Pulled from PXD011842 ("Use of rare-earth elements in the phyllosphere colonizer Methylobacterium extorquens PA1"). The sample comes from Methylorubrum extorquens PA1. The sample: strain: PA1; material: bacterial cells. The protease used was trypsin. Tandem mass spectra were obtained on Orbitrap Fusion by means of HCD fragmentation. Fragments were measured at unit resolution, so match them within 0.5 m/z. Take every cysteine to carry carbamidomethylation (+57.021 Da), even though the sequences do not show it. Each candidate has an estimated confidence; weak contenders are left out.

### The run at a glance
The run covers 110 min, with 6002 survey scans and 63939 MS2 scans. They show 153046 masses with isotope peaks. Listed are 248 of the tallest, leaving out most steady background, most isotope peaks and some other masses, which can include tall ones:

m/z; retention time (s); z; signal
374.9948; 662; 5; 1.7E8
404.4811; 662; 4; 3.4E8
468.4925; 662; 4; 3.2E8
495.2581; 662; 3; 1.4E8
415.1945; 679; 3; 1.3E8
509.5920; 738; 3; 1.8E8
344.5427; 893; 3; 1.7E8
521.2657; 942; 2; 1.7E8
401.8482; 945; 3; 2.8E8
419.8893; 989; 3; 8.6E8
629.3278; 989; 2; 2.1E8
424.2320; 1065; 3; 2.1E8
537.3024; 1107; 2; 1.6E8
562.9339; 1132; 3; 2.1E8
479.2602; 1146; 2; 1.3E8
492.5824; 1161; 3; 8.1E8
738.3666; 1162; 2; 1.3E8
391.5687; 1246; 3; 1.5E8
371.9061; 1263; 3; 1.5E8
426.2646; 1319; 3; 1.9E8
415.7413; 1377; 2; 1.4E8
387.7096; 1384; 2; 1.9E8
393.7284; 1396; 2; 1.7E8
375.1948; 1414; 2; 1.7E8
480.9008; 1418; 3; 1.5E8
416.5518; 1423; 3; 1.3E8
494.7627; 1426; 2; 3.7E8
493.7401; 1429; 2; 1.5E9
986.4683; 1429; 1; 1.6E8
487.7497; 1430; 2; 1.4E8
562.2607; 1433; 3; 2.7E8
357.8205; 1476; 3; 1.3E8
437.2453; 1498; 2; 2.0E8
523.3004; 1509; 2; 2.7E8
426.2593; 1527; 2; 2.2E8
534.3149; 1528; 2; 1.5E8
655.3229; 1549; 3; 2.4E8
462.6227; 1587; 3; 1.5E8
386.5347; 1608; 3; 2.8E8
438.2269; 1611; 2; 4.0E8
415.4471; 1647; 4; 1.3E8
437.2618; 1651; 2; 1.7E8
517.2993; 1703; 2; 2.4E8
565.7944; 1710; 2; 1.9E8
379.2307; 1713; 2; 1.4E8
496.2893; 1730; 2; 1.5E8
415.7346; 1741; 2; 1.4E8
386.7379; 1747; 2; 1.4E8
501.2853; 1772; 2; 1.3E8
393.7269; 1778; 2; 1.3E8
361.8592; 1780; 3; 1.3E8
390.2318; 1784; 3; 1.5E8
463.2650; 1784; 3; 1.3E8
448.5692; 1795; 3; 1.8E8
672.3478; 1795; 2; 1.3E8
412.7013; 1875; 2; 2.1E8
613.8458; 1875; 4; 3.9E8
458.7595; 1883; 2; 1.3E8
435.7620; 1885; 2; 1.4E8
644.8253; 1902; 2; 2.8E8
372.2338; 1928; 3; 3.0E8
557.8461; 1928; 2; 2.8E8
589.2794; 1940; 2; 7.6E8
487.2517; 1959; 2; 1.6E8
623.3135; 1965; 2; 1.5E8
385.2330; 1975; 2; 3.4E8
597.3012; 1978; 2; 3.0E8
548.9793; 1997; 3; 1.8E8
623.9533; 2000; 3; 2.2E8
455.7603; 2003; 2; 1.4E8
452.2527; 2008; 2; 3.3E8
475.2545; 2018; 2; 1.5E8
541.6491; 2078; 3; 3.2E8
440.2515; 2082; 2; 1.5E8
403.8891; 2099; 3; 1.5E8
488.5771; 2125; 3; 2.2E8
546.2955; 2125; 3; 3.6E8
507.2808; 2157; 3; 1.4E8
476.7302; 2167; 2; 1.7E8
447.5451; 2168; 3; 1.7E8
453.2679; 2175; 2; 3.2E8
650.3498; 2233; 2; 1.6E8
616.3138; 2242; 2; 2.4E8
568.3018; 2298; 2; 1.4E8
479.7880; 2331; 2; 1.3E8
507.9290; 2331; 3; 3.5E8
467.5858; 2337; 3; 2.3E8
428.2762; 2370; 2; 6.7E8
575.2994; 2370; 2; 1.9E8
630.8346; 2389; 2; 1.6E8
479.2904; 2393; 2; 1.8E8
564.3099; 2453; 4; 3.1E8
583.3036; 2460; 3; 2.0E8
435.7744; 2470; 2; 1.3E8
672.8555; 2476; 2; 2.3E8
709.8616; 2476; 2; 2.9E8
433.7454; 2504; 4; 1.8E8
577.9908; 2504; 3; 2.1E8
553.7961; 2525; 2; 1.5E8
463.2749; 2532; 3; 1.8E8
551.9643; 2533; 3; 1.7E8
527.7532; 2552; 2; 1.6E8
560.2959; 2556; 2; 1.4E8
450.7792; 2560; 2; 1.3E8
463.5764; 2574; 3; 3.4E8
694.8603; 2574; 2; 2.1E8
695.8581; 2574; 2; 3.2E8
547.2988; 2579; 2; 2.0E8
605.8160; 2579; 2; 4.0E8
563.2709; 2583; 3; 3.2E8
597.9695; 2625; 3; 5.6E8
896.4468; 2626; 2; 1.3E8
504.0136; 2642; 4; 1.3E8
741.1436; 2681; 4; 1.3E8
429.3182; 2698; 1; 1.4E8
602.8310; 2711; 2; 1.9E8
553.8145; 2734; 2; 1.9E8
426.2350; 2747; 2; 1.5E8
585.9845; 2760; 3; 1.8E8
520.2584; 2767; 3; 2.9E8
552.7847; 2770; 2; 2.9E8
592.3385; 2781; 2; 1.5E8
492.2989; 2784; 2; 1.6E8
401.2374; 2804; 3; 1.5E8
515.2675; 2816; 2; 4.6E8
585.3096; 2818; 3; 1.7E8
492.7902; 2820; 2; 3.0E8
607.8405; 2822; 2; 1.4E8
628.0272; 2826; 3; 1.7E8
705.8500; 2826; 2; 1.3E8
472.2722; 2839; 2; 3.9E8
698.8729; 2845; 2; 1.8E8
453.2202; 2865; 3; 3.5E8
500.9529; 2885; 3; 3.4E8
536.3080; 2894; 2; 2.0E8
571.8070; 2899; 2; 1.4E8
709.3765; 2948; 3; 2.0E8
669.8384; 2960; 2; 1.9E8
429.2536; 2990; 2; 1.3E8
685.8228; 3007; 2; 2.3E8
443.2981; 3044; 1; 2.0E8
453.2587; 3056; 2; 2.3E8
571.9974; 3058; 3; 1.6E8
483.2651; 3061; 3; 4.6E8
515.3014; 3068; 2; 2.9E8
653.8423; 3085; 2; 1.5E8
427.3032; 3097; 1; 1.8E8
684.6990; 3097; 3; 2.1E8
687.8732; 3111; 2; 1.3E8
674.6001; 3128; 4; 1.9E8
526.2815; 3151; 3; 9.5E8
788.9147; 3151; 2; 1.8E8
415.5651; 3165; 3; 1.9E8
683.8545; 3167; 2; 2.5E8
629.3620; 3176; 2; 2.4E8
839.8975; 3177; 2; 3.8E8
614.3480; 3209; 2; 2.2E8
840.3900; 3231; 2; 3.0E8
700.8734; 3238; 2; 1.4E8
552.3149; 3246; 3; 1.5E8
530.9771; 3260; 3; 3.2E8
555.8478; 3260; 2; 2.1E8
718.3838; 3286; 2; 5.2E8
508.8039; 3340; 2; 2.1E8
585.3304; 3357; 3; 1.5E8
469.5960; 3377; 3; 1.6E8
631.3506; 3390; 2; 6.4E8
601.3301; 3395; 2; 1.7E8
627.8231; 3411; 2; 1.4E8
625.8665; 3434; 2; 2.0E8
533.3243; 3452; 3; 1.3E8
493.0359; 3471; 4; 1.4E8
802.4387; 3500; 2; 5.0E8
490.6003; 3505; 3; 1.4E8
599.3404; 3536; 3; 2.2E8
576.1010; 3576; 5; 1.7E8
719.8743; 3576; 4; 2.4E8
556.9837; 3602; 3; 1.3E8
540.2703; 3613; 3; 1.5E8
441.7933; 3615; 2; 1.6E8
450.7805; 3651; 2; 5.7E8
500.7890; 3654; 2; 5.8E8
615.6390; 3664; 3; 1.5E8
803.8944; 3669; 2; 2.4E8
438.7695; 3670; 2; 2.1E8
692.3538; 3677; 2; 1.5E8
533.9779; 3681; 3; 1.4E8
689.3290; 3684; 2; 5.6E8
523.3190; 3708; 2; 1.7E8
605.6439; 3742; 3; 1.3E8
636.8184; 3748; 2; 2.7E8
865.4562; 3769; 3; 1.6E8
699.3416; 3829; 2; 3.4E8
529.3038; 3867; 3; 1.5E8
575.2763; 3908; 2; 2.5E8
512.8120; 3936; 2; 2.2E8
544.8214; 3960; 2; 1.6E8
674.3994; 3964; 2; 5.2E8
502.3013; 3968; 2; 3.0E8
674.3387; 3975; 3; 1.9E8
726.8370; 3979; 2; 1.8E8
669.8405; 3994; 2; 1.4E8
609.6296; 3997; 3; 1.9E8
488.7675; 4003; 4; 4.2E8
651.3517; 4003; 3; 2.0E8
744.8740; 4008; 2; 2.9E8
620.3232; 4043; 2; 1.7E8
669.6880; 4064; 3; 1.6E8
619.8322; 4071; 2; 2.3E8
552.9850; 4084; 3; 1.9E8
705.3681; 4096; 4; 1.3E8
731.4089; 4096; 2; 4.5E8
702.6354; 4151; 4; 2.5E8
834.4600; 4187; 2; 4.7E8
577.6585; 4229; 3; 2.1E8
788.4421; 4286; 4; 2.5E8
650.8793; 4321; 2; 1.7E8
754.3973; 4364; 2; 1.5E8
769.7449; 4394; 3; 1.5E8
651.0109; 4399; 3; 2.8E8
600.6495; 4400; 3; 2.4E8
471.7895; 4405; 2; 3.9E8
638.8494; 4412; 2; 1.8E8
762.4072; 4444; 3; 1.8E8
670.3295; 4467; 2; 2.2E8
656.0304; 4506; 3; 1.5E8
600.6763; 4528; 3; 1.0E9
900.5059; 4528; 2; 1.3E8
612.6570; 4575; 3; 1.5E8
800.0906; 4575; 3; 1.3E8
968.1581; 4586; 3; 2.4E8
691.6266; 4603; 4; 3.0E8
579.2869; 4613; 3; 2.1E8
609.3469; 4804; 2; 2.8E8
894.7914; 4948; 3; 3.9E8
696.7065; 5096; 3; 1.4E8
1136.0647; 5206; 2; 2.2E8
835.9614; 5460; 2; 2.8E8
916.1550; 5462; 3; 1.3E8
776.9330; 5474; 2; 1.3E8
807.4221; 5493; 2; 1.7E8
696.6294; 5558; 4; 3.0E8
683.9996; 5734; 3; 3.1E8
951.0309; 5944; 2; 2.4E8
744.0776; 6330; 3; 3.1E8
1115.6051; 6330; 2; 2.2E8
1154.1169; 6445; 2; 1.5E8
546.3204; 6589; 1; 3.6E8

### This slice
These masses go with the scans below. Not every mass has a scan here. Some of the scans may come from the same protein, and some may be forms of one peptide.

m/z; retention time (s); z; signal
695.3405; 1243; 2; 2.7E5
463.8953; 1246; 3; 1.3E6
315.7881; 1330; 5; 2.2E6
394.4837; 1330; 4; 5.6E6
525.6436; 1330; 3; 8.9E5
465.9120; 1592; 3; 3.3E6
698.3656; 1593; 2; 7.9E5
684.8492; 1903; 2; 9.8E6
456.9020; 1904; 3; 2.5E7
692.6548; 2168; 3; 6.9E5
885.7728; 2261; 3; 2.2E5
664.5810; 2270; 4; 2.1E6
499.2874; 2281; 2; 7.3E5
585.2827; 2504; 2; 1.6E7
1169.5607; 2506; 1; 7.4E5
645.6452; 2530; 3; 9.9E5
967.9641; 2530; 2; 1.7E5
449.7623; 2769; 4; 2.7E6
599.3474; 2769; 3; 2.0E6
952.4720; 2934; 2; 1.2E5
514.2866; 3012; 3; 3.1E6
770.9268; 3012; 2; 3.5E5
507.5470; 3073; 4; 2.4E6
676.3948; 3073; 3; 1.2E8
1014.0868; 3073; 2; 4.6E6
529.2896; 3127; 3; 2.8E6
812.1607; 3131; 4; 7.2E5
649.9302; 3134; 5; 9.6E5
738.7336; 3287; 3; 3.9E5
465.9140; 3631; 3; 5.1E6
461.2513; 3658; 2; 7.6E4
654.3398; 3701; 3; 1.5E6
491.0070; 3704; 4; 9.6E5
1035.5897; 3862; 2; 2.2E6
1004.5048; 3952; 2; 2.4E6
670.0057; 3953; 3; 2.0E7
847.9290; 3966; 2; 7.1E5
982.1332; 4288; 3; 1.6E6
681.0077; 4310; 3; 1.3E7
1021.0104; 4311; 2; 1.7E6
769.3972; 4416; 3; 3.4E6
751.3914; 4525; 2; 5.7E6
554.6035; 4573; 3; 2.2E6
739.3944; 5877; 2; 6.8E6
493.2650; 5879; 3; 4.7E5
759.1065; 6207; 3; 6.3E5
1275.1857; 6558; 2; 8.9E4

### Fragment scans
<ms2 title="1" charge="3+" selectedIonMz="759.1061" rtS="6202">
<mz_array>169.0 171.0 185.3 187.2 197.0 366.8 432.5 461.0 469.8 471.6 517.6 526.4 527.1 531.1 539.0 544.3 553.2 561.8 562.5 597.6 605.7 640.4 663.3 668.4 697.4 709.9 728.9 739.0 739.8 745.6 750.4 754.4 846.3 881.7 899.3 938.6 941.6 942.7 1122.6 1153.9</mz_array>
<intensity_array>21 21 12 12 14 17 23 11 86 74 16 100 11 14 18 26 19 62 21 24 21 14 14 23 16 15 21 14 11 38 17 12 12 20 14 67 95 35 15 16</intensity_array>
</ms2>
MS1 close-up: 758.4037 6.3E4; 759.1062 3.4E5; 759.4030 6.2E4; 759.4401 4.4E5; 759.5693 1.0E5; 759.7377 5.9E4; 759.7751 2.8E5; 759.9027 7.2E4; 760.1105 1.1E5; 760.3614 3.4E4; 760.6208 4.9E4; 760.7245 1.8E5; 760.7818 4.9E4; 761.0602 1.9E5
Peptide candidates:
* HGLNTGTSLGLAVIPVIIGDSLK, high, 90%
Peak labels: b10++ = 469.8; y9++ = 471.6; b11-H2O++ = 517.6; b11++ = 526.4; b12++ = 561.8; y7 = 745.6; b8-H2O = 750.4; y15++ = 754.4; b9 = 881.7; b10 = 938.6; y9 = 941.6; y9 isotope = 942.7; b12 = 1122.6; y11 = 1153.9

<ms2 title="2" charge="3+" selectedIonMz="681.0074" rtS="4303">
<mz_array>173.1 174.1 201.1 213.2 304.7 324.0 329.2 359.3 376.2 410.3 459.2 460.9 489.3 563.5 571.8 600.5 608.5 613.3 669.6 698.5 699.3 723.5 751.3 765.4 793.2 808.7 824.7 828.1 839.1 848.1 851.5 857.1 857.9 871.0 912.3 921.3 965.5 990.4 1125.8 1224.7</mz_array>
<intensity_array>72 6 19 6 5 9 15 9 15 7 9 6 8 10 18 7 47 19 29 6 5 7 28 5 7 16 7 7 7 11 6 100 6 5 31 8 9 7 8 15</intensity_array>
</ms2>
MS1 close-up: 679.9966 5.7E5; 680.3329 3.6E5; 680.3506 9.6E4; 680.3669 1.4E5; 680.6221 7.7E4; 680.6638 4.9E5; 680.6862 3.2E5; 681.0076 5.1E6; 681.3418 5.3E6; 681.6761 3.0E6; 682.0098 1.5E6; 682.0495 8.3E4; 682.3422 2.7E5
Peptide candidates:
* SIQPDYLVCLEDGRTFK, very high, 99%
Peak labels: a2 = 173.1; b2 = 201.1; y5++ = 304.7; b3 = 329.2; y9+++ = 376.2; b8++ = 459.2; y9++ = 563.5; y14+++ = 571.8; y5 = 608.5; y10++ = 613.3; y11++ = 669.6; y6 = 723.5; y12++ = 751.3; y13++ = 808.7; y14-H2O++ = 848.1; y14++ = 857.1; y15-H2O++ = 912.3; y15++ = 921.3; y8 = 965.5; y9 = 1125.8; y10 = 1224.7

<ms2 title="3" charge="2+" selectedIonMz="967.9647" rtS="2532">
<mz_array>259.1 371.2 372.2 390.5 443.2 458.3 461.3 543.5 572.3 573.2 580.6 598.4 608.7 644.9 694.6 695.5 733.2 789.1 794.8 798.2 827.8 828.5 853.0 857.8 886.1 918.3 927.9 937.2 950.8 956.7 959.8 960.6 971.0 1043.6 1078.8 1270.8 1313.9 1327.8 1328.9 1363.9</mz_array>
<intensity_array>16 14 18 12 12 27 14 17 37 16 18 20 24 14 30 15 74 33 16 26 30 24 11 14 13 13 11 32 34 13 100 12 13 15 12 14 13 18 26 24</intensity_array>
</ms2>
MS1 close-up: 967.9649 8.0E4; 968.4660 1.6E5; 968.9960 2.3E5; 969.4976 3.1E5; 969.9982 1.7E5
Peptide candidates:
* VLEEHGGGIELNDNPEGR, high, 90%
Peak labels: y4 = 458.3; y5 = 572.3; y5 isotope = 573.2; b5 = 608.7; a7 = 694.6; y14++ = 733.2; y9 = 1043.6; y12 = 1270.8; y13 = 1327.8; b13 = 1363.9

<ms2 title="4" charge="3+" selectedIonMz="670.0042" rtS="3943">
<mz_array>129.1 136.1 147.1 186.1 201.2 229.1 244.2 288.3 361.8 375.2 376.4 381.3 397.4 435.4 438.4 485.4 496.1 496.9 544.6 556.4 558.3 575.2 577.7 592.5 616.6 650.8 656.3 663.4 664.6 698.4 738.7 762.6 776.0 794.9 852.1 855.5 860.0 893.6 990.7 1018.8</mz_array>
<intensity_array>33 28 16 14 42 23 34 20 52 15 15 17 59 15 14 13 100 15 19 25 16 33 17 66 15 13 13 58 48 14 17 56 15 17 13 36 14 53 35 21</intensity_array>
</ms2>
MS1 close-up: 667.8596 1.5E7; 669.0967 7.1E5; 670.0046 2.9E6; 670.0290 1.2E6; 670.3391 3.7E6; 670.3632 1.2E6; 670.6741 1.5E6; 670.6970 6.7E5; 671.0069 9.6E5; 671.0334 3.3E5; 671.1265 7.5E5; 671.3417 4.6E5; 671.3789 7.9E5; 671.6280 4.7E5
Peptide candidates:
* AKWGLSPDYPMVAPNYAK, very high, 99%
Peak labels: y3 = 381.3; y9++ = 496.1; b5 = 556.4; b10++ = 558.3; y10++ = 577.7; y5 = 592.5; y6 = 663.4; y7 = 762.6; b8 = 855.5; y8 = 893.6; y9 = 990.7; b9 = 1018.8

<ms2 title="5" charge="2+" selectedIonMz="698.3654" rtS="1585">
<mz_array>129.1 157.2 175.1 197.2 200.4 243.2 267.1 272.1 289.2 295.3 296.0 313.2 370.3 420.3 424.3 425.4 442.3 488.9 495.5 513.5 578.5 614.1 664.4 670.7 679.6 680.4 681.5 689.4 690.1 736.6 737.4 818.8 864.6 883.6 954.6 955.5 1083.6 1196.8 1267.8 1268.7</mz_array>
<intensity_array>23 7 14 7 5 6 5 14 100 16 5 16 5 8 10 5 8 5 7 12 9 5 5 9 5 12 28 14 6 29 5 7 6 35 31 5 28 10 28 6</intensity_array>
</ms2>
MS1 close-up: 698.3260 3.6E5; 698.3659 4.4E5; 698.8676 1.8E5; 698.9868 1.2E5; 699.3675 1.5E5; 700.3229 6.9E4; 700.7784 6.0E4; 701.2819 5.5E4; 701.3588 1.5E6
Peptide candidates:
* KAIEAFGTSASASR, very high, 99%
Peak labels: y1-H2O = 157.2; y1 = 175.1; b2 = 200.4; b3-H2O = 295.3; b3 = 313.2; y4 = 420.3; b4-H2O = 424.3; b4 = 442.3; b10++ = 488.9; b5-H2O = 495.5; b5 = 513.5; y6 = 578.5; y7 = 679.6; parent-H2O++ = 689.4; y8 = 736.6; y8 isotope = 737.4; b8 = 818.8; y9 = 883.6; y10 = 954.6; y10 isotope = 955.5; y11 = 1083.6; y12 = 1196.8; y13 = 1267.8; y13 isotope = 1268.7

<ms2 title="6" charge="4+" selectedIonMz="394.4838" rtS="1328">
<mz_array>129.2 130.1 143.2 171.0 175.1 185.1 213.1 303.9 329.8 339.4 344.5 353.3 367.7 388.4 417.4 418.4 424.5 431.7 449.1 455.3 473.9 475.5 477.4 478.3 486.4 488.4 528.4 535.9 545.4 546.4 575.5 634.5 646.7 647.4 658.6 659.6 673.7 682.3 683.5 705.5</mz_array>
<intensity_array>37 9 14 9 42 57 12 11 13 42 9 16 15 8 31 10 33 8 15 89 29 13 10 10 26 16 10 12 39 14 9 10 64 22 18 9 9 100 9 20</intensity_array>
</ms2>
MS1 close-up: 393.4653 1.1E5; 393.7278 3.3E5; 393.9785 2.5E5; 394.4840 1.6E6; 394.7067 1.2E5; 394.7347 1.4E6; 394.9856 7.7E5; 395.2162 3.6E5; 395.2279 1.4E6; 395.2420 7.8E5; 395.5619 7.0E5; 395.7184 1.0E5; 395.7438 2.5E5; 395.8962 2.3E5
Peptide candidates:
* IVAGERPGHLKLER, very high, 99%
Peak labels: y1 = 175.1; a2 = 185.1; b2 = 213.1; y5++ = 329.8; b10+++ = 344.5; b7-H2O++ = 353.3; y3 = 417.4; y3 isotope = 418.4; y11+++ = 431.7; y12+++ = 455.3; y8++ = 475.5; y4-NH3 = 528.4; y4 = 545.4; y4 isotope = 546.4; y11++ = 646.7; y5 = 658.6; y5 isotope = 659.6; y12++ = 682.3; b7-H2O = 705.5

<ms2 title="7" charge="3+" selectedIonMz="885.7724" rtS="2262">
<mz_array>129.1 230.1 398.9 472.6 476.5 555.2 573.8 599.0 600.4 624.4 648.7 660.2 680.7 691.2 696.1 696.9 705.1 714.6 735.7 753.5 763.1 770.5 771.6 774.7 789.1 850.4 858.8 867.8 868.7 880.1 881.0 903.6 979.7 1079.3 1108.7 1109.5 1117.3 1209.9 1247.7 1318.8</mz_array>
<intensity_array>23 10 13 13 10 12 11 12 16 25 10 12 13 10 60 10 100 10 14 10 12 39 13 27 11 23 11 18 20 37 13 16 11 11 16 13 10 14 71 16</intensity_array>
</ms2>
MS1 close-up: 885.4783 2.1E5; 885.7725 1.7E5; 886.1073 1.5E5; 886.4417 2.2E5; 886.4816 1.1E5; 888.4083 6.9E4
Peptide candidates:
* TNARPSPALAETKAPANDSPQDFEK, high, 90%
Peak labels: b11++ = 555.2; y11++ = 624.4; y12++ = 660.2; b14-H2O++ = 696.1; b14++ = 705.1; b15++ = 753.5; y14++ = 774.7; b16++ = 789.1; y7 = 850.4; parent-H2O+++ = 880.1; b18++ = 903.6; b10 = 979.7; b11 = 1108.7; b11 isotope = 1109.5; b22++ = 1117.3; b12 = 1209.9; y11 = 1247.7; y12 = 1318.8

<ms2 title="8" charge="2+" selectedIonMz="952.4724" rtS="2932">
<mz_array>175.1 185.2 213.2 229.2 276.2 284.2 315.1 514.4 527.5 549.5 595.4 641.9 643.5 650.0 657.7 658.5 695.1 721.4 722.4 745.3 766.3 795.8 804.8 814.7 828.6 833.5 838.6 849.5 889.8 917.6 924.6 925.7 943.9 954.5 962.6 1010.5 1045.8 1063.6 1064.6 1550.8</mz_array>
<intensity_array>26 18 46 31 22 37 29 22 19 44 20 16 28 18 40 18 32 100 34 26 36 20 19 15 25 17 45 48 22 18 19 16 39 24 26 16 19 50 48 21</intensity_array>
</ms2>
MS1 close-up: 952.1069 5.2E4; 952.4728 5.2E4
Peptide candidates:
* IVAAGDGGSITLQGDGSETR, very high, 99%
Peak labels: y1 = 175.1; a2 = 185.2; b2 = 213.2; y2 = 276.2; b3 = 284.2; b6 = 527.5; y5 = 549.5; y7 = 721.4; y7 isotope = 722.4; y8 = 849.5; b11-H2O = 924.6; parent-H2O++ = 943.9; y9 = 962.6; y10 = 1063.6

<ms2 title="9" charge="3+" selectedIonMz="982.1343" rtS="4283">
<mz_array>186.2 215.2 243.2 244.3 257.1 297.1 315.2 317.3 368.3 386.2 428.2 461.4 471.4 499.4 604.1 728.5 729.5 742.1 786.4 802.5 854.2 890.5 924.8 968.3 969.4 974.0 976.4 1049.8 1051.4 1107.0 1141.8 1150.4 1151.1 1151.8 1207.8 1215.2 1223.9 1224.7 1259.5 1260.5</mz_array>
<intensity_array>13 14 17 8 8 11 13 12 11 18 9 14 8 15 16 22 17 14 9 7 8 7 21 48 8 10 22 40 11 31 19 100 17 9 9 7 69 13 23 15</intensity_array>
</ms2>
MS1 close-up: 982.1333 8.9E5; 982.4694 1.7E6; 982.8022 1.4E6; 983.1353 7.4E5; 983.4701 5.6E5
Peptide candidates:
* IEGQAFSNYSSYDYLGLNGHPAVSGAAR, high, 90%
Peak labels: a2 = 215.2; b2 = 243.2; y3 = 317.3; b4 = 428.2; y5 = 461.4; a5 = 471.4; b5 = 499.4; y13++ = 604.1; y8 = 728.5; y15++ = 742.1; y18++ = 924.8; y19++ = 968.3; parent-H2O+++ = 976.4; y20++ = 1049.8; y21++ = 1107.0; y22++ = 1150.4; y23++ = 1223.9; y24++ = 1259.5

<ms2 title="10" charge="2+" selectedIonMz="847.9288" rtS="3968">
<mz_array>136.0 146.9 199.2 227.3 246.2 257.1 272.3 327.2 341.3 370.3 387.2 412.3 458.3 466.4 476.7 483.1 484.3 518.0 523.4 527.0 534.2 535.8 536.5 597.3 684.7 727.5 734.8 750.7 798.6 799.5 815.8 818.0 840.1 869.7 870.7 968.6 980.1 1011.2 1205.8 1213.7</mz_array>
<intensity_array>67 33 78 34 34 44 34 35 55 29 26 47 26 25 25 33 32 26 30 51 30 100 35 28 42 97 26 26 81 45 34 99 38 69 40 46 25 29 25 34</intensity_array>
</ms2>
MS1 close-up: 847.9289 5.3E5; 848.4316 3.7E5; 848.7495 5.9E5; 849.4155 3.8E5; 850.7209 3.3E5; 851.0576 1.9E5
Peptide candidates:
* LINAADEVAAGNFYAR, very high, 99%
Peak labels: Imm-Y = 136.0; a2 = 199.2; b2 = 227.3; y2 = 246.2; b3 = 341.3; b4 = 412.3; b5-NH3 = 466.4; y6 or b7 = 727.5; y14++ = 734.8; y7 = 798.6; y7 isotope = 799.5; y8 = 869.7; y8 isotope = 870.7; y9 = 968.6

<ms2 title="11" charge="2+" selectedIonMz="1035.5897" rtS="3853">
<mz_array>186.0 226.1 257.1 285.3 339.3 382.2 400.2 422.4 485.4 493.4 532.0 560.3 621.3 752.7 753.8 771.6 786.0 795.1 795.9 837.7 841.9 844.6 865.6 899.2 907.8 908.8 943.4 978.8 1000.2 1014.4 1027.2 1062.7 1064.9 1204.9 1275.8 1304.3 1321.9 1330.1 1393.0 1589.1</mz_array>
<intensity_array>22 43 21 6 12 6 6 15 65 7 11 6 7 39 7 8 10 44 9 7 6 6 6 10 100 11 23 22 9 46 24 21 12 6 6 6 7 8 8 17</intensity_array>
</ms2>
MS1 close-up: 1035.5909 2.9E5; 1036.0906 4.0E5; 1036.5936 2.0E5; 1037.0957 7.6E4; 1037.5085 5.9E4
Peptide candidates:
* [Carbamyl]-AAAPQPVAQEALQPAVPIKK, very low, 35%
Peak labels: b2 = 186.0; b3 = 257.1; y4 = 485.4; y7 = 752.7; y7 isotope = 753.8; y15++ = 795.1; y17++ = 907.8; y18++ = 943.4; y19++ = 978.8; y10 = 1064.9; y12 = 1321.9; y13 = 1393.0; y15 = 1589.1

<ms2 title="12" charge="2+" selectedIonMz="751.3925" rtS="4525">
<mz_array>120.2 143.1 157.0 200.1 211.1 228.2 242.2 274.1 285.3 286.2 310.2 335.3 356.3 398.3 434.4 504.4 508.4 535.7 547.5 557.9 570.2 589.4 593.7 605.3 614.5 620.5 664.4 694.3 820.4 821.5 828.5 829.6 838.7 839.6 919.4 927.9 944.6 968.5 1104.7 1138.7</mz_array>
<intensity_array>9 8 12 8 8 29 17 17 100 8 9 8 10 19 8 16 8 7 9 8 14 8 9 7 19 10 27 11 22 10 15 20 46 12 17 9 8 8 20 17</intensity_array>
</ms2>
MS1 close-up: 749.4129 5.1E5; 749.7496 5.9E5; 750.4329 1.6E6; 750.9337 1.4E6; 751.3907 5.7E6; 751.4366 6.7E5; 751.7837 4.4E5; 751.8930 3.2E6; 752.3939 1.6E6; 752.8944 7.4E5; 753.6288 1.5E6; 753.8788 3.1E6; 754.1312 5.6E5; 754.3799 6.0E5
Peptide candidates:
* [Carbamyl]-AIGLGQVRPGYDAAA, high, 90%
Peak labels: y2-H2O = 143.1; a2 = 200.1; b2 = 228.2; b3 = 285.3; b4 = 398.3; y7 = 664.4; y8 = 820.4; y8 isotope = 821.5; b8 = 838.7; b8 isotope = 839.6; y9 = 919.4; y11 = 1104.7; b11-NH3 = 1138.7

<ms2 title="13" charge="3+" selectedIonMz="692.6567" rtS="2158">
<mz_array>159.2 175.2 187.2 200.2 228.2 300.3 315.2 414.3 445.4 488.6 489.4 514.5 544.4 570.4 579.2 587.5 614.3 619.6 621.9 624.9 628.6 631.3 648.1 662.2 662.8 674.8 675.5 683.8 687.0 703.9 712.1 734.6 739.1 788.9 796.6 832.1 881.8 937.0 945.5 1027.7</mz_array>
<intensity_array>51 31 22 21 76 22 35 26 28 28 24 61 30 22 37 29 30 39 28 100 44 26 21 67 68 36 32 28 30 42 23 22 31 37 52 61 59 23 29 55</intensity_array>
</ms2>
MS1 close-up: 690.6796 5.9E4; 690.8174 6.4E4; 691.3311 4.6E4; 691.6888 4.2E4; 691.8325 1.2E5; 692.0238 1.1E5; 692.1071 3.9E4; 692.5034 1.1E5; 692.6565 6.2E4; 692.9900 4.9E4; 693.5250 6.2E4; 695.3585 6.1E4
Peptide candidates:
* SVQVADAYQENHCQSLAR, high, 90%
Peak labels: a2 = 159.2; y1 = 175.2; b2 = 187.2; y2-H2O = 228.2; b3 = 315.2; b4 = 414.3; y10++ = 621.9; parent-H2O+++ = 687.0; y6 = 734.6; y12++ = 739.1; y13++ = 796.6; y14++ = 832.1; y15++ = 881.8; y16++ = 945.5

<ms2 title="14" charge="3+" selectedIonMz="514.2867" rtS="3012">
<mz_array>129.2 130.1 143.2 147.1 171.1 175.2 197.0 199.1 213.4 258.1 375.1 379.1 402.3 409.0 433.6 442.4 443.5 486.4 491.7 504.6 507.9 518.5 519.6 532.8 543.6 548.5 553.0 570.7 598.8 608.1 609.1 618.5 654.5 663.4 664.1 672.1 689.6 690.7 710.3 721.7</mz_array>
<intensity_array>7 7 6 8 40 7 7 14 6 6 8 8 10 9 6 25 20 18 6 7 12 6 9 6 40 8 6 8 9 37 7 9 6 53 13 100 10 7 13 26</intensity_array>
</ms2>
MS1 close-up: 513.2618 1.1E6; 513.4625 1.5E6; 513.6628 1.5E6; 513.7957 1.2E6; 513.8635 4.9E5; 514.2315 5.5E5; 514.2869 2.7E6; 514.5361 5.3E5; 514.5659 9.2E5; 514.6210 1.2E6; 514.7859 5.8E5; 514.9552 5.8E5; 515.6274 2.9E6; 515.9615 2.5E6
Peptide candidates:
* VVQEAEEAAAVLRR, very high, 99%
Peak labels: a2 = 171.1; y1 = 175.2; b2 = 199.1; y7++ = 379.1; y9++ = 507.9; y10++ or y4 = 543.6; y11-H2O++ = 598.8; y11++ = 608.1; y12++ = 672.1; y13++ = 721.7

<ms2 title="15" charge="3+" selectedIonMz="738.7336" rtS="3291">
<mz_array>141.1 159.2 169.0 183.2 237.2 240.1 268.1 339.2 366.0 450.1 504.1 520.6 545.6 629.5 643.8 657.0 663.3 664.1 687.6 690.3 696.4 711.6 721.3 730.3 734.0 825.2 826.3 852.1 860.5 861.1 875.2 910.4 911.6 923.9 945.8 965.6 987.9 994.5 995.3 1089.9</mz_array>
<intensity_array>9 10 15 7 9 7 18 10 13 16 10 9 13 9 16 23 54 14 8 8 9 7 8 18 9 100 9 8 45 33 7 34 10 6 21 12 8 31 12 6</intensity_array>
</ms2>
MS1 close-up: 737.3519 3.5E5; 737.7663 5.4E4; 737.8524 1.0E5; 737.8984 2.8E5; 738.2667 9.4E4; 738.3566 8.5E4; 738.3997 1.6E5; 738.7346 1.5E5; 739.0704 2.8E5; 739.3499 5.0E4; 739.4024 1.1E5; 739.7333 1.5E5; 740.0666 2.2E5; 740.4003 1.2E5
Peptide candidates:
* GAVPAVAPERPISAPAPSIEER, high, 90%
Peak labels: y6++ = 366.0; y8++ = 450.1; b8 or y19+++ = 663.3; y20+++ = 696.4; y6 = 730.3; b16-H2O++ = 734.0; y15++ = 825.2; y16++ = 860.5; y17++ = 910.4; y18++ = 945.8; y19++ = 994.5

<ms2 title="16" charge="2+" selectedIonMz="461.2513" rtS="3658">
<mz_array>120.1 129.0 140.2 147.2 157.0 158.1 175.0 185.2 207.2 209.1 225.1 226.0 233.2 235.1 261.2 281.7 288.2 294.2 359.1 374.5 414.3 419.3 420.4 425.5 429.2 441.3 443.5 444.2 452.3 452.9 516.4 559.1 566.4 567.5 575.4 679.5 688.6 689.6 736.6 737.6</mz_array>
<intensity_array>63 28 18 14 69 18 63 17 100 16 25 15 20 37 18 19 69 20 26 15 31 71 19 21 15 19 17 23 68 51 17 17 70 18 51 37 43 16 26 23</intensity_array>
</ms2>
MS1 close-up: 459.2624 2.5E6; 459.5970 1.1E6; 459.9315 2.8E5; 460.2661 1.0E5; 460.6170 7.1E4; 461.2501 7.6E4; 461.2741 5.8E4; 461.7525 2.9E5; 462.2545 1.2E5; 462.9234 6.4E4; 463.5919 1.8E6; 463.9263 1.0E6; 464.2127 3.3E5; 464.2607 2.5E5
Peptide candidates:
* QNLFMLR, high, 95%
Peak labels: Imm-F = 120.1; y1 = 175.0; b2-H2O = 225.1; y2 = 288.2; y3 = 419.3; y3 isotope = 420.4; parent-H2O++ = 452.3; y4 = 566.4; y4 isotope = 567.5; y5 = 679.5

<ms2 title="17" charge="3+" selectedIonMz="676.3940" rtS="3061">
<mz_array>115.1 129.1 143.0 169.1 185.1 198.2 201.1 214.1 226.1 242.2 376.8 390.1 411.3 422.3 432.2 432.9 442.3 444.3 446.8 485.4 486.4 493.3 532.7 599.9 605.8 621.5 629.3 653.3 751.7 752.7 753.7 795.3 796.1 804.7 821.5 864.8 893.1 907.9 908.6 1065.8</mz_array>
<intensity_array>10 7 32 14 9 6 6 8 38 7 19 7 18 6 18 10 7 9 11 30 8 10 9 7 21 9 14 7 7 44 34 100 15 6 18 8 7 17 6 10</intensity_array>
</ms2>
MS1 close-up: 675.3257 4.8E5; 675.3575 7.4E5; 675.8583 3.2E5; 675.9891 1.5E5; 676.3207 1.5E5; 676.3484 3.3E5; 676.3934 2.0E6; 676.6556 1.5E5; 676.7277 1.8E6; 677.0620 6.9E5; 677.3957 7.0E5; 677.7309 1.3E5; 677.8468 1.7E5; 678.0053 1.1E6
Peptide candidates:
* AAAPQPVAQEALQPAVPIKK, high, 90%
Peak labels: a2 = 115.1; y1-H2O = 129.1; b2 = 143.0; b3 = 214.1; y7++ = 376.8; a5 = 411.3; b5-NH3 = 422.3; y4 = 485.4; y4 isotope = 486.4; y10++ = 532.7; y17+++ = 605.8; y18+++ or b13-H2O++ = 629.3; y7 = 752.7; y15++ = 795.3; y17++ = 907.9

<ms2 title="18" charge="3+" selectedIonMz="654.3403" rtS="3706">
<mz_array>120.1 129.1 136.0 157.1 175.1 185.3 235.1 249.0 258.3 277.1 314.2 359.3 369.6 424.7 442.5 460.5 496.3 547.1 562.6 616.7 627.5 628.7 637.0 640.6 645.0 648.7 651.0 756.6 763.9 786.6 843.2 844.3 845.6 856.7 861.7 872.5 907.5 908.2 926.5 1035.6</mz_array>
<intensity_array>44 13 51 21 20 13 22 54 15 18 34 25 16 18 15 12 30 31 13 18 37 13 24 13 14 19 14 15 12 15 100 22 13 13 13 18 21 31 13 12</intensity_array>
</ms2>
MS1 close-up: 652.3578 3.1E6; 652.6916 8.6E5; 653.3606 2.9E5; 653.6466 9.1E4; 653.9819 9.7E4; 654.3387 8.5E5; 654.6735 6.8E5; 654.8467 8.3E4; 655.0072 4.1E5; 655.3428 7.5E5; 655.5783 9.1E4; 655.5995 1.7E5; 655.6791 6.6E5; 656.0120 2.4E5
Peptide candidates:
* FEAARPSLYGLEMHLAR, very high, 99%
Peak labels: Imm-F = 120.1; Imm-Y = 136.0; y1-H2O = 157.1; y1 = 175.1; y4++ or a2 = 249.0; b2 = 277.1; y5++ = 314.2; y3 = 359.3; y4 = 496.3; b10++ = 547.1; y15+++ = 562.6; y5 = 627.5; y5 isotope = 628.7; parent-H2O+++ = 648.7; y15++ = 843.2; b8 = 872.5; y16++ = 907.5; y8 = 926.5; b9 = 1035.6

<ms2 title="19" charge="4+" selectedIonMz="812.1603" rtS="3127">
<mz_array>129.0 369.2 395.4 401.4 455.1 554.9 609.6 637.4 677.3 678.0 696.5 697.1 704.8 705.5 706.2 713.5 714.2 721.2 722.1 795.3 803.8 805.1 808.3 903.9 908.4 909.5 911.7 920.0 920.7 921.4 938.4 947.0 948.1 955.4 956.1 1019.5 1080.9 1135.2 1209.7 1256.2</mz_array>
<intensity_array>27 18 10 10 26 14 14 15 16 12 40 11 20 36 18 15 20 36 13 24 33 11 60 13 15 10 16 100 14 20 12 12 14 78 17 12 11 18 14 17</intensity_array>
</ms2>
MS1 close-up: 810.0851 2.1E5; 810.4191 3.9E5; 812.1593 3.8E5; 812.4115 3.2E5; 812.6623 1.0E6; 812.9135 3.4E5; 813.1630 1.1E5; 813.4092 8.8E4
Compared with scan 7, the neutral mass is about 590.32 Da heavier. Shared peaks include scan 7's b11++, b12, b14++ and b18++. Shifted by that mass, divided by the ion's charge: that scan's y12++ to 955.4 (y17++ here).
Peptide candidates:
* TNARPSPALAETKAPANDSPQDFEKLTGYR, high, 90%
Peak labels: y6++ = 369.2; b9++ = 455.1; b11++ = 554.9; y11++ = 677.3; b14++ = 704.8; b7-H2O = 706.2; y19+++ = 713.5; y12++ = 721.2; b8 = 795.3; b18++ = 903.9; b9 = 908.4; b9 isotope = 909.5; b19-NH3++ or b19-H2O++ = 938.4; b19++ = 947.0; y17++ = 955.4; b12 = 1209.7

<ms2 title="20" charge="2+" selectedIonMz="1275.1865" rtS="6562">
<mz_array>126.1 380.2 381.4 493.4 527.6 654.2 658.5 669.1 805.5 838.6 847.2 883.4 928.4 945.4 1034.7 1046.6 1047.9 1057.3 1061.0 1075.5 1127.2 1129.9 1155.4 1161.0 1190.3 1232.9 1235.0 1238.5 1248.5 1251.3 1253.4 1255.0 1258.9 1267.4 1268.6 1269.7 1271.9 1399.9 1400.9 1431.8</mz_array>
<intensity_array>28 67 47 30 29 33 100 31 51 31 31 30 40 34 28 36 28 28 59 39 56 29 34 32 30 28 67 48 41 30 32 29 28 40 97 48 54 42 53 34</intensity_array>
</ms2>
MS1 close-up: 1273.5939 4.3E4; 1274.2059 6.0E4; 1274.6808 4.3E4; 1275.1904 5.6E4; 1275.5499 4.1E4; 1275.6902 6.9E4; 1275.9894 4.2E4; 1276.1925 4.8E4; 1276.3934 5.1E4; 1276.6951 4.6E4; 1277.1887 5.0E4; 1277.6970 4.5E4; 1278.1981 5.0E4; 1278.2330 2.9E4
Peptide candidates:
* ELVGQPLTNVVPEIAALFPEAEGR, high, 90%
Peak labels: b5 = 527.6; y6 = 658.5; y7 = 805.5; b8 = 838.6; b10-NH3 = 1034.7; y13 = 1399.9

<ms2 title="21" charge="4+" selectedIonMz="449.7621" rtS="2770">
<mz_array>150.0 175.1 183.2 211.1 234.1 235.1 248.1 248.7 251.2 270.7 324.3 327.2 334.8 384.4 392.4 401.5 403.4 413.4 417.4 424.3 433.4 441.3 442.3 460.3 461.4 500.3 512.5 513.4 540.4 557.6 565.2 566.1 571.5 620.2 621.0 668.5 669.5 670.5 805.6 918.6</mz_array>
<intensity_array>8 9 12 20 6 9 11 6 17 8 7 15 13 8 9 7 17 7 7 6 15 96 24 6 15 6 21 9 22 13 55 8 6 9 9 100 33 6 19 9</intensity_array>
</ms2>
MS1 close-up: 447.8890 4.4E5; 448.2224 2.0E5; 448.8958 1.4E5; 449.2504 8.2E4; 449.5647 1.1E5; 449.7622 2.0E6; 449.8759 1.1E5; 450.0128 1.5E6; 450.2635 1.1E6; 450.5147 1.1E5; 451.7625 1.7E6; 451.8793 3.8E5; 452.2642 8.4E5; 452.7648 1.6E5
Peptide candidates:
* RGINVQPIIHPAVPER, very high, 99%
Peak labels: y1 = 175.1; b5++ = 270.7; b3 = 327.2; b6++ or y6++ = 334.8; y3 = 401.5; y7++ or b11-H2O+++ = 403.4; a4 = 413.4; b4-NH3 = 424.3; b12+++ = 433.4; b4 = 441.3; b4 isotope = 442.3; y4 = 500.3; b5 = 540.4; y10++ or b10++ = 565.2; y5 = 571.5; y6 or b6 = 668.5; y7 = 805.6; y8 = 918.6

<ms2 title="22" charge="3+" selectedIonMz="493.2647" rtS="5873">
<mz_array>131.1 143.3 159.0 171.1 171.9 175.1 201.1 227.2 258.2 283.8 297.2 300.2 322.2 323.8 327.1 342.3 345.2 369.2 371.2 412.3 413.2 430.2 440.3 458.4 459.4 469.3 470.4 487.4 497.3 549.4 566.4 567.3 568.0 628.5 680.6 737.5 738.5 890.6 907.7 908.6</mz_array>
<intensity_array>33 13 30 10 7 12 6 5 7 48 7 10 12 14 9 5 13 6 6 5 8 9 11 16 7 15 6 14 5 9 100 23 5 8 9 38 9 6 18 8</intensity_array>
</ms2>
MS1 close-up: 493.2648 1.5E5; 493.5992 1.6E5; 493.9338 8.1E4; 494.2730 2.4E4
Peptide candidates:
* SAADLIGLGNPFFR, very high, 99%
Peak labels: a2 = 131.1; b2 = 159.0; y1 = 175.1; y4++ = 283.8; y2 = 322.2; b4-H2O = 327.1; b4 = 345.2; y6++ = 369.2; b8++ = 371.2; a5 = 430.2; b5-H2O = 440.3; b5 = 458.4; b5 isotope = 459.4; y3 = 469.3; y3 isotope = 470.4; parent-H2O+++ = 487.4; y4-NH3 = 549.4; y4 = 566.4; b7 = 628.5; y5 = 680.6; y6 = 737.5; y6 isotope = 738.5; y8-NH3 = 890.6; y8 = 907.7; y8 isotope = 908.6

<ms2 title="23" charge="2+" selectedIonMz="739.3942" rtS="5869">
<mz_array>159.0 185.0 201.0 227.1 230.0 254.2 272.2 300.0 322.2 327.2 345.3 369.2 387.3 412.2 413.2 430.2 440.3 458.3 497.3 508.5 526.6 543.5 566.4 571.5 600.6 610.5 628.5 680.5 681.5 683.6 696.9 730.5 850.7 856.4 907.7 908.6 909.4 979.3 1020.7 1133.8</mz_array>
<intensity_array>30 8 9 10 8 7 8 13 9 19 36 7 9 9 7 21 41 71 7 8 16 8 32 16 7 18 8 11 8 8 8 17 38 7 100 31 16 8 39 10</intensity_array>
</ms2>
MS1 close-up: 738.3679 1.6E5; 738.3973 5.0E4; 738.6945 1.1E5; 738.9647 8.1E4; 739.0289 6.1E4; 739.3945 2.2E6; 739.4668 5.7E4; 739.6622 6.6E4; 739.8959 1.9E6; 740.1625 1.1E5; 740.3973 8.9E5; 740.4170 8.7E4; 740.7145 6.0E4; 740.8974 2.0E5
Same neutral mass as scan 22, in a different charge state and at about the same time. Shared peaks include scan 22's b2, b4, b5, b7, y2, y4, y5 and y8.
Peptide candidates:
* SAADLIGLGNPFFR, very high, 99%
Peak labels: b2 = 159.0; y2 = 322.2; b4-H2O = 327.2; b4 = 345.3; a5 = 430.2; b5-H2O = 440.3; b5 = 458.3; a6 = 543.5; y4 = 566.4; b6 = 571.5; a7 = 600.6; b7-H2O = 610.5; b7 = 628.5; y5 = 680.5; parent-H2O++ = 730.5; y7 = 850.7; y8 = 907.7; y8 isotope = 908.6; y9 = 1020.7; y10 = 1133.8

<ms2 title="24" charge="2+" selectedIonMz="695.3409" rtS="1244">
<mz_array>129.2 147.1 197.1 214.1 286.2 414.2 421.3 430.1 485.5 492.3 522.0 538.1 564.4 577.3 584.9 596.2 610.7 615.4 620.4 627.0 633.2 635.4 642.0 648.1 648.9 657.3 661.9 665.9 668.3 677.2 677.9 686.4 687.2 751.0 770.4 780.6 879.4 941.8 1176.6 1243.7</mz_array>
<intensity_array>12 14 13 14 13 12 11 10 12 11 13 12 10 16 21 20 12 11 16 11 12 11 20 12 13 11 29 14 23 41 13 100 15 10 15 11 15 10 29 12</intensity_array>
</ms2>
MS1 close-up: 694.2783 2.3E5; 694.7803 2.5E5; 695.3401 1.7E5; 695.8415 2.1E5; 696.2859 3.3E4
Peptide candidates:
* GRPSLVCGAAGCGK, very high, 99%
Peak labels: y1-H2O = 129.2; y1 = 147.1; b2-NH3 = 197.1; b2 = 214.1; b8++ = 414.2; y4 = 421.3; b10++ = 485.5; y5 = 492.3; y7 = 620.4; parent-H2O++ = 686.4; b7 = 770.4; y9 = 879.4; y12 = 1176.6

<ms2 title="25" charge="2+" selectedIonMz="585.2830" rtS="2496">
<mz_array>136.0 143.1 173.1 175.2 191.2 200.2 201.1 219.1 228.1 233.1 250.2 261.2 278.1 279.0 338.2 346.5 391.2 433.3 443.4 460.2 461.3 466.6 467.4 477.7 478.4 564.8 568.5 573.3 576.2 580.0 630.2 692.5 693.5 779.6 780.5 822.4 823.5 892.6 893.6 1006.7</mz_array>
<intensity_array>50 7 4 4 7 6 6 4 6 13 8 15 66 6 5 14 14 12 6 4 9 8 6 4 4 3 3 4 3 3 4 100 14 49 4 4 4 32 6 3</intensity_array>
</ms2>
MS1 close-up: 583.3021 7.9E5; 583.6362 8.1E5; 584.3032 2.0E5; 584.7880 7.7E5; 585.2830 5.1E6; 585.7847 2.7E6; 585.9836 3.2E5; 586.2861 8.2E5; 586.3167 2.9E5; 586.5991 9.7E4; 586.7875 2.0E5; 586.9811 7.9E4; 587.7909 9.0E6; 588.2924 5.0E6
Peptide candidates:
* YNLSPEQYR, very high, 99%
Peak labels: y1 = 175.2; a2 = 250.2; b2-NH3 = 261.2; b2 = 278.1; b3 = 391.2; b4-NH3 = 461.3; y3 = 466.6; b4 = 478.4; y5 = 692.5; y5 isotope = 693.5; y6 = 779.6; y6 isotope = 780.5; y7 = 892.6; y7 isotope = 893.6; y8 = 1006.7

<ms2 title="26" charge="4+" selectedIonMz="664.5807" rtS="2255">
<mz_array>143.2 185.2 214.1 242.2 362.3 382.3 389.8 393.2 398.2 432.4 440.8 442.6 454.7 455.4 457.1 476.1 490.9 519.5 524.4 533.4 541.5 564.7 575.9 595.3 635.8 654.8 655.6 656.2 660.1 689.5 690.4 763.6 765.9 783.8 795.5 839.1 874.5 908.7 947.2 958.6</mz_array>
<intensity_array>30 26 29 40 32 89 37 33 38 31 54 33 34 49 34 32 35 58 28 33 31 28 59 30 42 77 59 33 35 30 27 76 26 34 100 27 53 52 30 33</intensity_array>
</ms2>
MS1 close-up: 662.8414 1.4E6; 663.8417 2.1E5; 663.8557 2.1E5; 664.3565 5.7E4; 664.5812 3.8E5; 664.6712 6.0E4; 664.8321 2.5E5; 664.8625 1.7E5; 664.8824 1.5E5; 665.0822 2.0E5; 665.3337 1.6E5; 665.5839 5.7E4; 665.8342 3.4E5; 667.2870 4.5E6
Relative to scan 19, this peptide measures about 590.32 Da lighter. The peaks in common include scan 19's b8, b9 and b19++. Moved by the same mass, divided by the ion's charge: that scan's y17++ to 660.1 (y12++ here).
Peptide candidates:
* TNARPSPALAETKAPANDSPQDFEK, high, 90%
Peak labels: b17+++ = 564.7; y12++ = 660.1; y6 = 763.6; y14-H2O++ or y14-NH3++ = 765.9; b8 = 795.5; y15++ = 839.1; y16++ = 874.5; b9 = 908.7; b19++ = 947.2

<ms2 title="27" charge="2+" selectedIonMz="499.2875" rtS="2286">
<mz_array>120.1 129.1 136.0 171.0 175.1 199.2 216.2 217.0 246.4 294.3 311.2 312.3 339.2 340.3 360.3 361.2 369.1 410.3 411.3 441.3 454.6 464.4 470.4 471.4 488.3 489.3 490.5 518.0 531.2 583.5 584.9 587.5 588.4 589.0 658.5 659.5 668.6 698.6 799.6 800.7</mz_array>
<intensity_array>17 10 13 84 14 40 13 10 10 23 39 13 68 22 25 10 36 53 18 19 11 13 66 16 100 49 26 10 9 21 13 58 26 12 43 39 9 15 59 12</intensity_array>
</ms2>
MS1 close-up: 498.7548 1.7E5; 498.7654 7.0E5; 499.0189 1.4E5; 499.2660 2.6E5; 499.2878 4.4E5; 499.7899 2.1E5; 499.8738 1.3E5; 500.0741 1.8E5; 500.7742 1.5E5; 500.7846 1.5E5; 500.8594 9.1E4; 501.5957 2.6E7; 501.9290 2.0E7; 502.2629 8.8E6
Peptide candidates:
* VVTDITPPR, very high, 99%
Peak labels: a2 = 171.0; y1 = 175.1; b2 = 199.2; y3 = 369.1; y4 = 470.4; y4 isotope = 471.4; y5 = 583.5; y6 = 698.6; y7 = 799.6; y7 isotope = 800.7

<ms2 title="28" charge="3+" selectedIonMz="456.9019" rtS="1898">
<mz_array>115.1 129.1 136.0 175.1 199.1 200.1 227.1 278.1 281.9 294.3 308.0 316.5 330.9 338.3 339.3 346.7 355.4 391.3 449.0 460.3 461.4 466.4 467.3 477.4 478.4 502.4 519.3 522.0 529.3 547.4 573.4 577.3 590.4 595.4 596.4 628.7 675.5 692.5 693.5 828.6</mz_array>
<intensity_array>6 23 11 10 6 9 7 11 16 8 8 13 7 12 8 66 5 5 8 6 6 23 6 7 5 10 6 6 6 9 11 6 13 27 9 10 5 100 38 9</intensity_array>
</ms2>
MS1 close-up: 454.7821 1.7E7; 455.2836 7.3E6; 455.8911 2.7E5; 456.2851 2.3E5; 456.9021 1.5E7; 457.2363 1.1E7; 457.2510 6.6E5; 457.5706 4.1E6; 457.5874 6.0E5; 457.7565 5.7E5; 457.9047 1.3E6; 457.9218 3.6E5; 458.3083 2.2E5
Compared with scan 25, the neutral mass is about 199.13 Da heavier. Shared peaks include that scan's y1, y3 and y5. Shifted by that mass: scan 25's b2 to 477.4 (b4 here), b3 to 590.4 (b5 here).
Peptide candidates:
* AKYNLSPEQYR, very high, 99%
Peak labels: Imm-Y = 136.0; y1 = 175.1; b2 = 200.1; y2 = 338.3; y5++ = 346.7; b4-NH3 = 460.3; y3 = 466.4; y3 isotope = 467.3; b4 = 477.4; y4-H2O = 577.3; b5 = 590.4; y4 = 595.4; y4 isotope = 596.4; y5 = 692.5; y5 isotope = 693.5

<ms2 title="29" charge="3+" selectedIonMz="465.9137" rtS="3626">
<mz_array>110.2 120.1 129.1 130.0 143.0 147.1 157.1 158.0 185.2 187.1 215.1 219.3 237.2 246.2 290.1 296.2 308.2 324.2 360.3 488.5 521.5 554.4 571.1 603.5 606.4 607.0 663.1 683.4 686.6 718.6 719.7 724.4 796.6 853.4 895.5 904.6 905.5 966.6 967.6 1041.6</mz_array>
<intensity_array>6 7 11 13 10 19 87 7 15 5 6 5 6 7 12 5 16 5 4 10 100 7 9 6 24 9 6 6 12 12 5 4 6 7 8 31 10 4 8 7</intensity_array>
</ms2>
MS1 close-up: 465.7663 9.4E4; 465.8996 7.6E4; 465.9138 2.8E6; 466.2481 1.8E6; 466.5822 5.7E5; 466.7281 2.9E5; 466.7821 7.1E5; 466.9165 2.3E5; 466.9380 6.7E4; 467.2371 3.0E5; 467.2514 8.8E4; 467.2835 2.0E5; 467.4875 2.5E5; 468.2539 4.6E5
Peptide candidates:
* KAIEAFGTSASASR, moderate, 75%
Peak labels: Imm-F = 120.1; y1-H2O or b3++ = 157.1; y5++ = 246.2; y6++ = 290.1; b3-NH3 = 296.2

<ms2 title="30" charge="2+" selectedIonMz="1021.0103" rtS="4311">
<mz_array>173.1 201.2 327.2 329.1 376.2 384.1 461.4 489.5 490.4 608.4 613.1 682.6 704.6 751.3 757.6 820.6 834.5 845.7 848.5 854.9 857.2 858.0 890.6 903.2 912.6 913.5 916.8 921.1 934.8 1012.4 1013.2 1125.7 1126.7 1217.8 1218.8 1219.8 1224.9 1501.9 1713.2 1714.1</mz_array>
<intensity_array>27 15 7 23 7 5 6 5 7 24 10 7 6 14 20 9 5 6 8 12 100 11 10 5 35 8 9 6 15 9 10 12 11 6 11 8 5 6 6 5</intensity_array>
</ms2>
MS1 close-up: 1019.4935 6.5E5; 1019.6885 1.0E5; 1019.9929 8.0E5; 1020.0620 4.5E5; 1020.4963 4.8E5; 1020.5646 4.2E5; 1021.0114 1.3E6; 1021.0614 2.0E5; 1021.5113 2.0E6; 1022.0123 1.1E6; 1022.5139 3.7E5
The same neutral mass as scan 2, at another charge and at about the same time. Recurring here: scan 2's b3, y5, y9, y10, y10++, y12++, y14++ and y15++.
Peptide candidates:
* SIQPDYLVCLEDGRTFK, high, 90%
Peak labels: a2 = 173.1; b2 = 201.2; b3 = 329.1; y5 = 608.4; y10++ = 613.1; b6 = 704.6; y12++ = 751.3; y7-H2O = 834.5; y14++ = 857.2; b8 = 916.8; y15++ = 921.1; y9 = 1125.7; y9 isotope = 1126.7; y10 = 1224.9

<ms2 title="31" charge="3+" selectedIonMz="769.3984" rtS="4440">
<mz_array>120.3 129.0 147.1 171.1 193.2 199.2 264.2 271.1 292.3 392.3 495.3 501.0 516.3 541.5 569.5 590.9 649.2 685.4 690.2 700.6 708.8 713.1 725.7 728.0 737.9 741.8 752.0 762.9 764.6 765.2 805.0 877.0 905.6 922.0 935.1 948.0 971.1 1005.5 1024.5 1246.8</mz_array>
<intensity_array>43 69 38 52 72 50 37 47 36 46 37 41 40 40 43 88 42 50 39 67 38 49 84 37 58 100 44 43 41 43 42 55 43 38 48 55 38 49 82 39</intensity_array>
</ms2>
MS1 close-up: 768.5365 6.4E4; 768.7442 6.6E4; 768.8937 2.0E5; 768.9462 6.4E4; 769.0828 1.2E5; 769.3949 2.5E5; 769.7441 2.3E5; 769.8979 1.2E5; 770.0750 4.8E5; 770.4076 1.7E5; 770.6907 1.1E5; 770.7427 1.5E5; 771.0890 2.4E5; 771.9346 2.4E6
Peptide candidates: not identified

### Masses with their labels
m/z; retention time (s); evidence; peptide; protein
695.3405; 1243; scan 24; GRPSLVCGAAGCGK; non-specific serine/threonine protein kinase (A0A2N9AKQ6)
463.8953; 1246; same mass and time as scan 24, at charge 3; GRPSLVCGAAGCGK; non-specific serine/threonine protein kinase (A0A2N9AKQ6)
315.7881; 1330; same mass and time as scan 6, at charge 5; IVAGERPGHLKLER; rkpG
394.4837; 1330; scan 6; IVAGERPGHLKLER; rkpG
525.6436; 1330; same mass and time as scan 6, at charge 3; IVAGERPGHLKLER; rkpG
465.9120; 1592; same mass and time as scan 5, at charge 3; KAIEAFGTSASASR; rkpG
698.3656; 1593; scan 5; KAIEAFGTSASASR; rkpG
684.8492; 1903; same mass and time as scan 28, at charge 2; AKYNLSPEQYR; mucR
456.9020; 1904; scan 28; AKYNLSPEQYR; mucR
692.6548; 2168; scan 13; SVQVADAYQENHCQSLAR; ntrY
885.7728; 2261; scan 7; TNARPSPALAETKAPANDSPQDFEK; rkpG
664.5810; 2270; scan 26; TNARPSPALAETKAPANDSPQDFEK; rkpG
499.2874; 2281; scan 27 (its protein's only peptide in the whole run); VVTDITPPR; DUF3016 domain-containing protein (A0A1S1P0L1) (rests on one peptide)
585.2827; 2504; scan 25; YNLSPEQYR; mucR
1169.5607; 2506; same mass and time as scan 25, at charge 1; YNLSPEQYR; mucR
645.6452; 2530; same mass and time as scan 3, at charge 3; VLEEHGGGIELNDNPEGR; ntrY
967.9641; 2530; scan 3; VLEEHGGGIELNDNPEGR; ntrY
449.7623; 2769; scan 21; RGINVQPIIHPAVPER; rkpG
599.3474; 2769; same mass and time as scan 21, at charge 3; RGINVQPIIHPAVPER; rkpG
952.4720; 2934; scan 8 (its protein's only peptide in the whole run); IVAAGDGGSITLQGDGSETR; NAD-dependent dehydratase (A0A1S1P6B7) (rests on one peptide)
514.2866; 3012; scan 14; VVQEAEEAAAVLRR; non-specific serine/threonine protein kinase (A0A2N9AKQ6)
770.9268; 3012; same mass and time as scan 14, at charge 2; VVQEAEEAAAVLRR; non-specific serine/threonine protein kinase (A0A2N9AKQ6)
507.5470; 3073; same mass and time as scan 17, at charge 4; AAAPQPVAQEALQPAVPIKK; mucR
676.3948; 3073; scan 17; AAAPQPVAQEALQPAVPIKK; mucR
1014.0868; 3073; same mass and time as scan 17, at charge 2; AAAPQPVAQEALQPAVPIKK; mucR
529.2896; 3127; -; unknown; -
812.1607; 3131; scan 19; TNARPSPALAETKAPANDSPQDFEKLTGYR; rkpG
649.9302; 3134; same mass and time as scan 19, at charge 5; TNARPSPALAETKAPANDSPQDFEKLTGYR; rkpG
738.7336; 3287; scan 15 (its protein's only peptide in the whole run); GAVPAVAPERPISAPAPSIEER; DUF2339 domain-containing protein (A0AAX3WD99) (rests on one peptide)
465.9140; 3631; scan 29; KAIEAFGTSASASR (uncertain); rkpG, if the peptide is right
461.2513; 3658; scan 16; QNLFMLR; ntrY
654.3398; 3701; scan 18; FEAARPSLYGLEMHLAR; non-specific serine/threonine protein kinase (A0A2N9AKQ6)
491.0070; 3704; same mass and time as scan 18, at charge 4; FEAARPSLYGLEMHLAR; non-specific serine/threonine protein kinase (A0A2N9AKQ6)
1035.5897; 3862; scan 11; [Carbamyl]-AAAPQPVAQEALQPAVPIKK (only a guess); mucR, if the peptide is right
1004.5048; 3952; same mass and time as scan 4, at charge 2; AKWGLSPDYPMVAPNYAK; mucR
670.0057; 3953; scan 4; AKWGLSPDYPMVAPNYAK; mucR
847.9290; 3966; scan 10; LINAADEVAAGNFYAR; ntrY
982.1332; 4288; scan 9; IEGQAFSNYSSYDYLGLNGHPAVSGAAR; rkpG
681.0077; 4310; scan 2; SIQPDYLVCLEDGRTFK; mucR
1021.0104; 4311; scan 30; SIQPDYLVCLEDGRTFK; mucR
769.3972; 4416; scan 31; unknown; -
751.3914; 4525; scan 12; [Carbamyl]-AIGLGQVRPGYDAAA; mucR
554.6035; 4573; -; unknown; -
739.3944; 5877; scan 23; SAADLIGLGNPFFR; rkpG
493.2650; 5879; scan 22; SAADLIGLGNPFFR; rkpG
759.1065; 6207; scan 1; HGLNTGTSLGLAVIPVIIGDSLK; rkpG
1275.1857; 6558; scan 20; ELVGQPLTNVVPEIAALFPEAEGR; ntrY

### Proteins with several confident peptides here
- Scans 1, 5, 6, 7, 9, 19, 21, 22, 23 and 26: 8 peptides of 8-amino-7-oxononanoate synthase (rkpG, A0A1S1P5A9, Methylorubrum extorquens). These scans cover residues 25-54, 61-74, 86-141, 362-384 and 395-410 of its 457 residues. Scan 29 may belong here too.
- Scans 2, 4, 12, 17, 25, 28 and 30: 6 peptides of Transcriptional regulatory protein mucR (mucR, A0A2N9AZ28, Methylorubrum extorquens). These scans cover residues 60-96, 104-132 and 140-154 of its 154 residues. Scan 11 may belong here too.
- Scans 3, 10, 13, 16 and 20: 5 peptides of histidine kinase (ntrY, A0A2N9AQD1, Methylorubrum extorquens). These scans cover residues 156-173, 346-361, 443-466, 603-609 and 723-740 of its 800 residues.
- Scans 14, 18 and 24: 3 peptides of non-specific serine/threonine protein kinase (TK0001_1349, A0A2N9AKQ6, Methylorubrum extorquens). These scans cover residues 48-61, 354-370 and 501-514 of its 579 residues.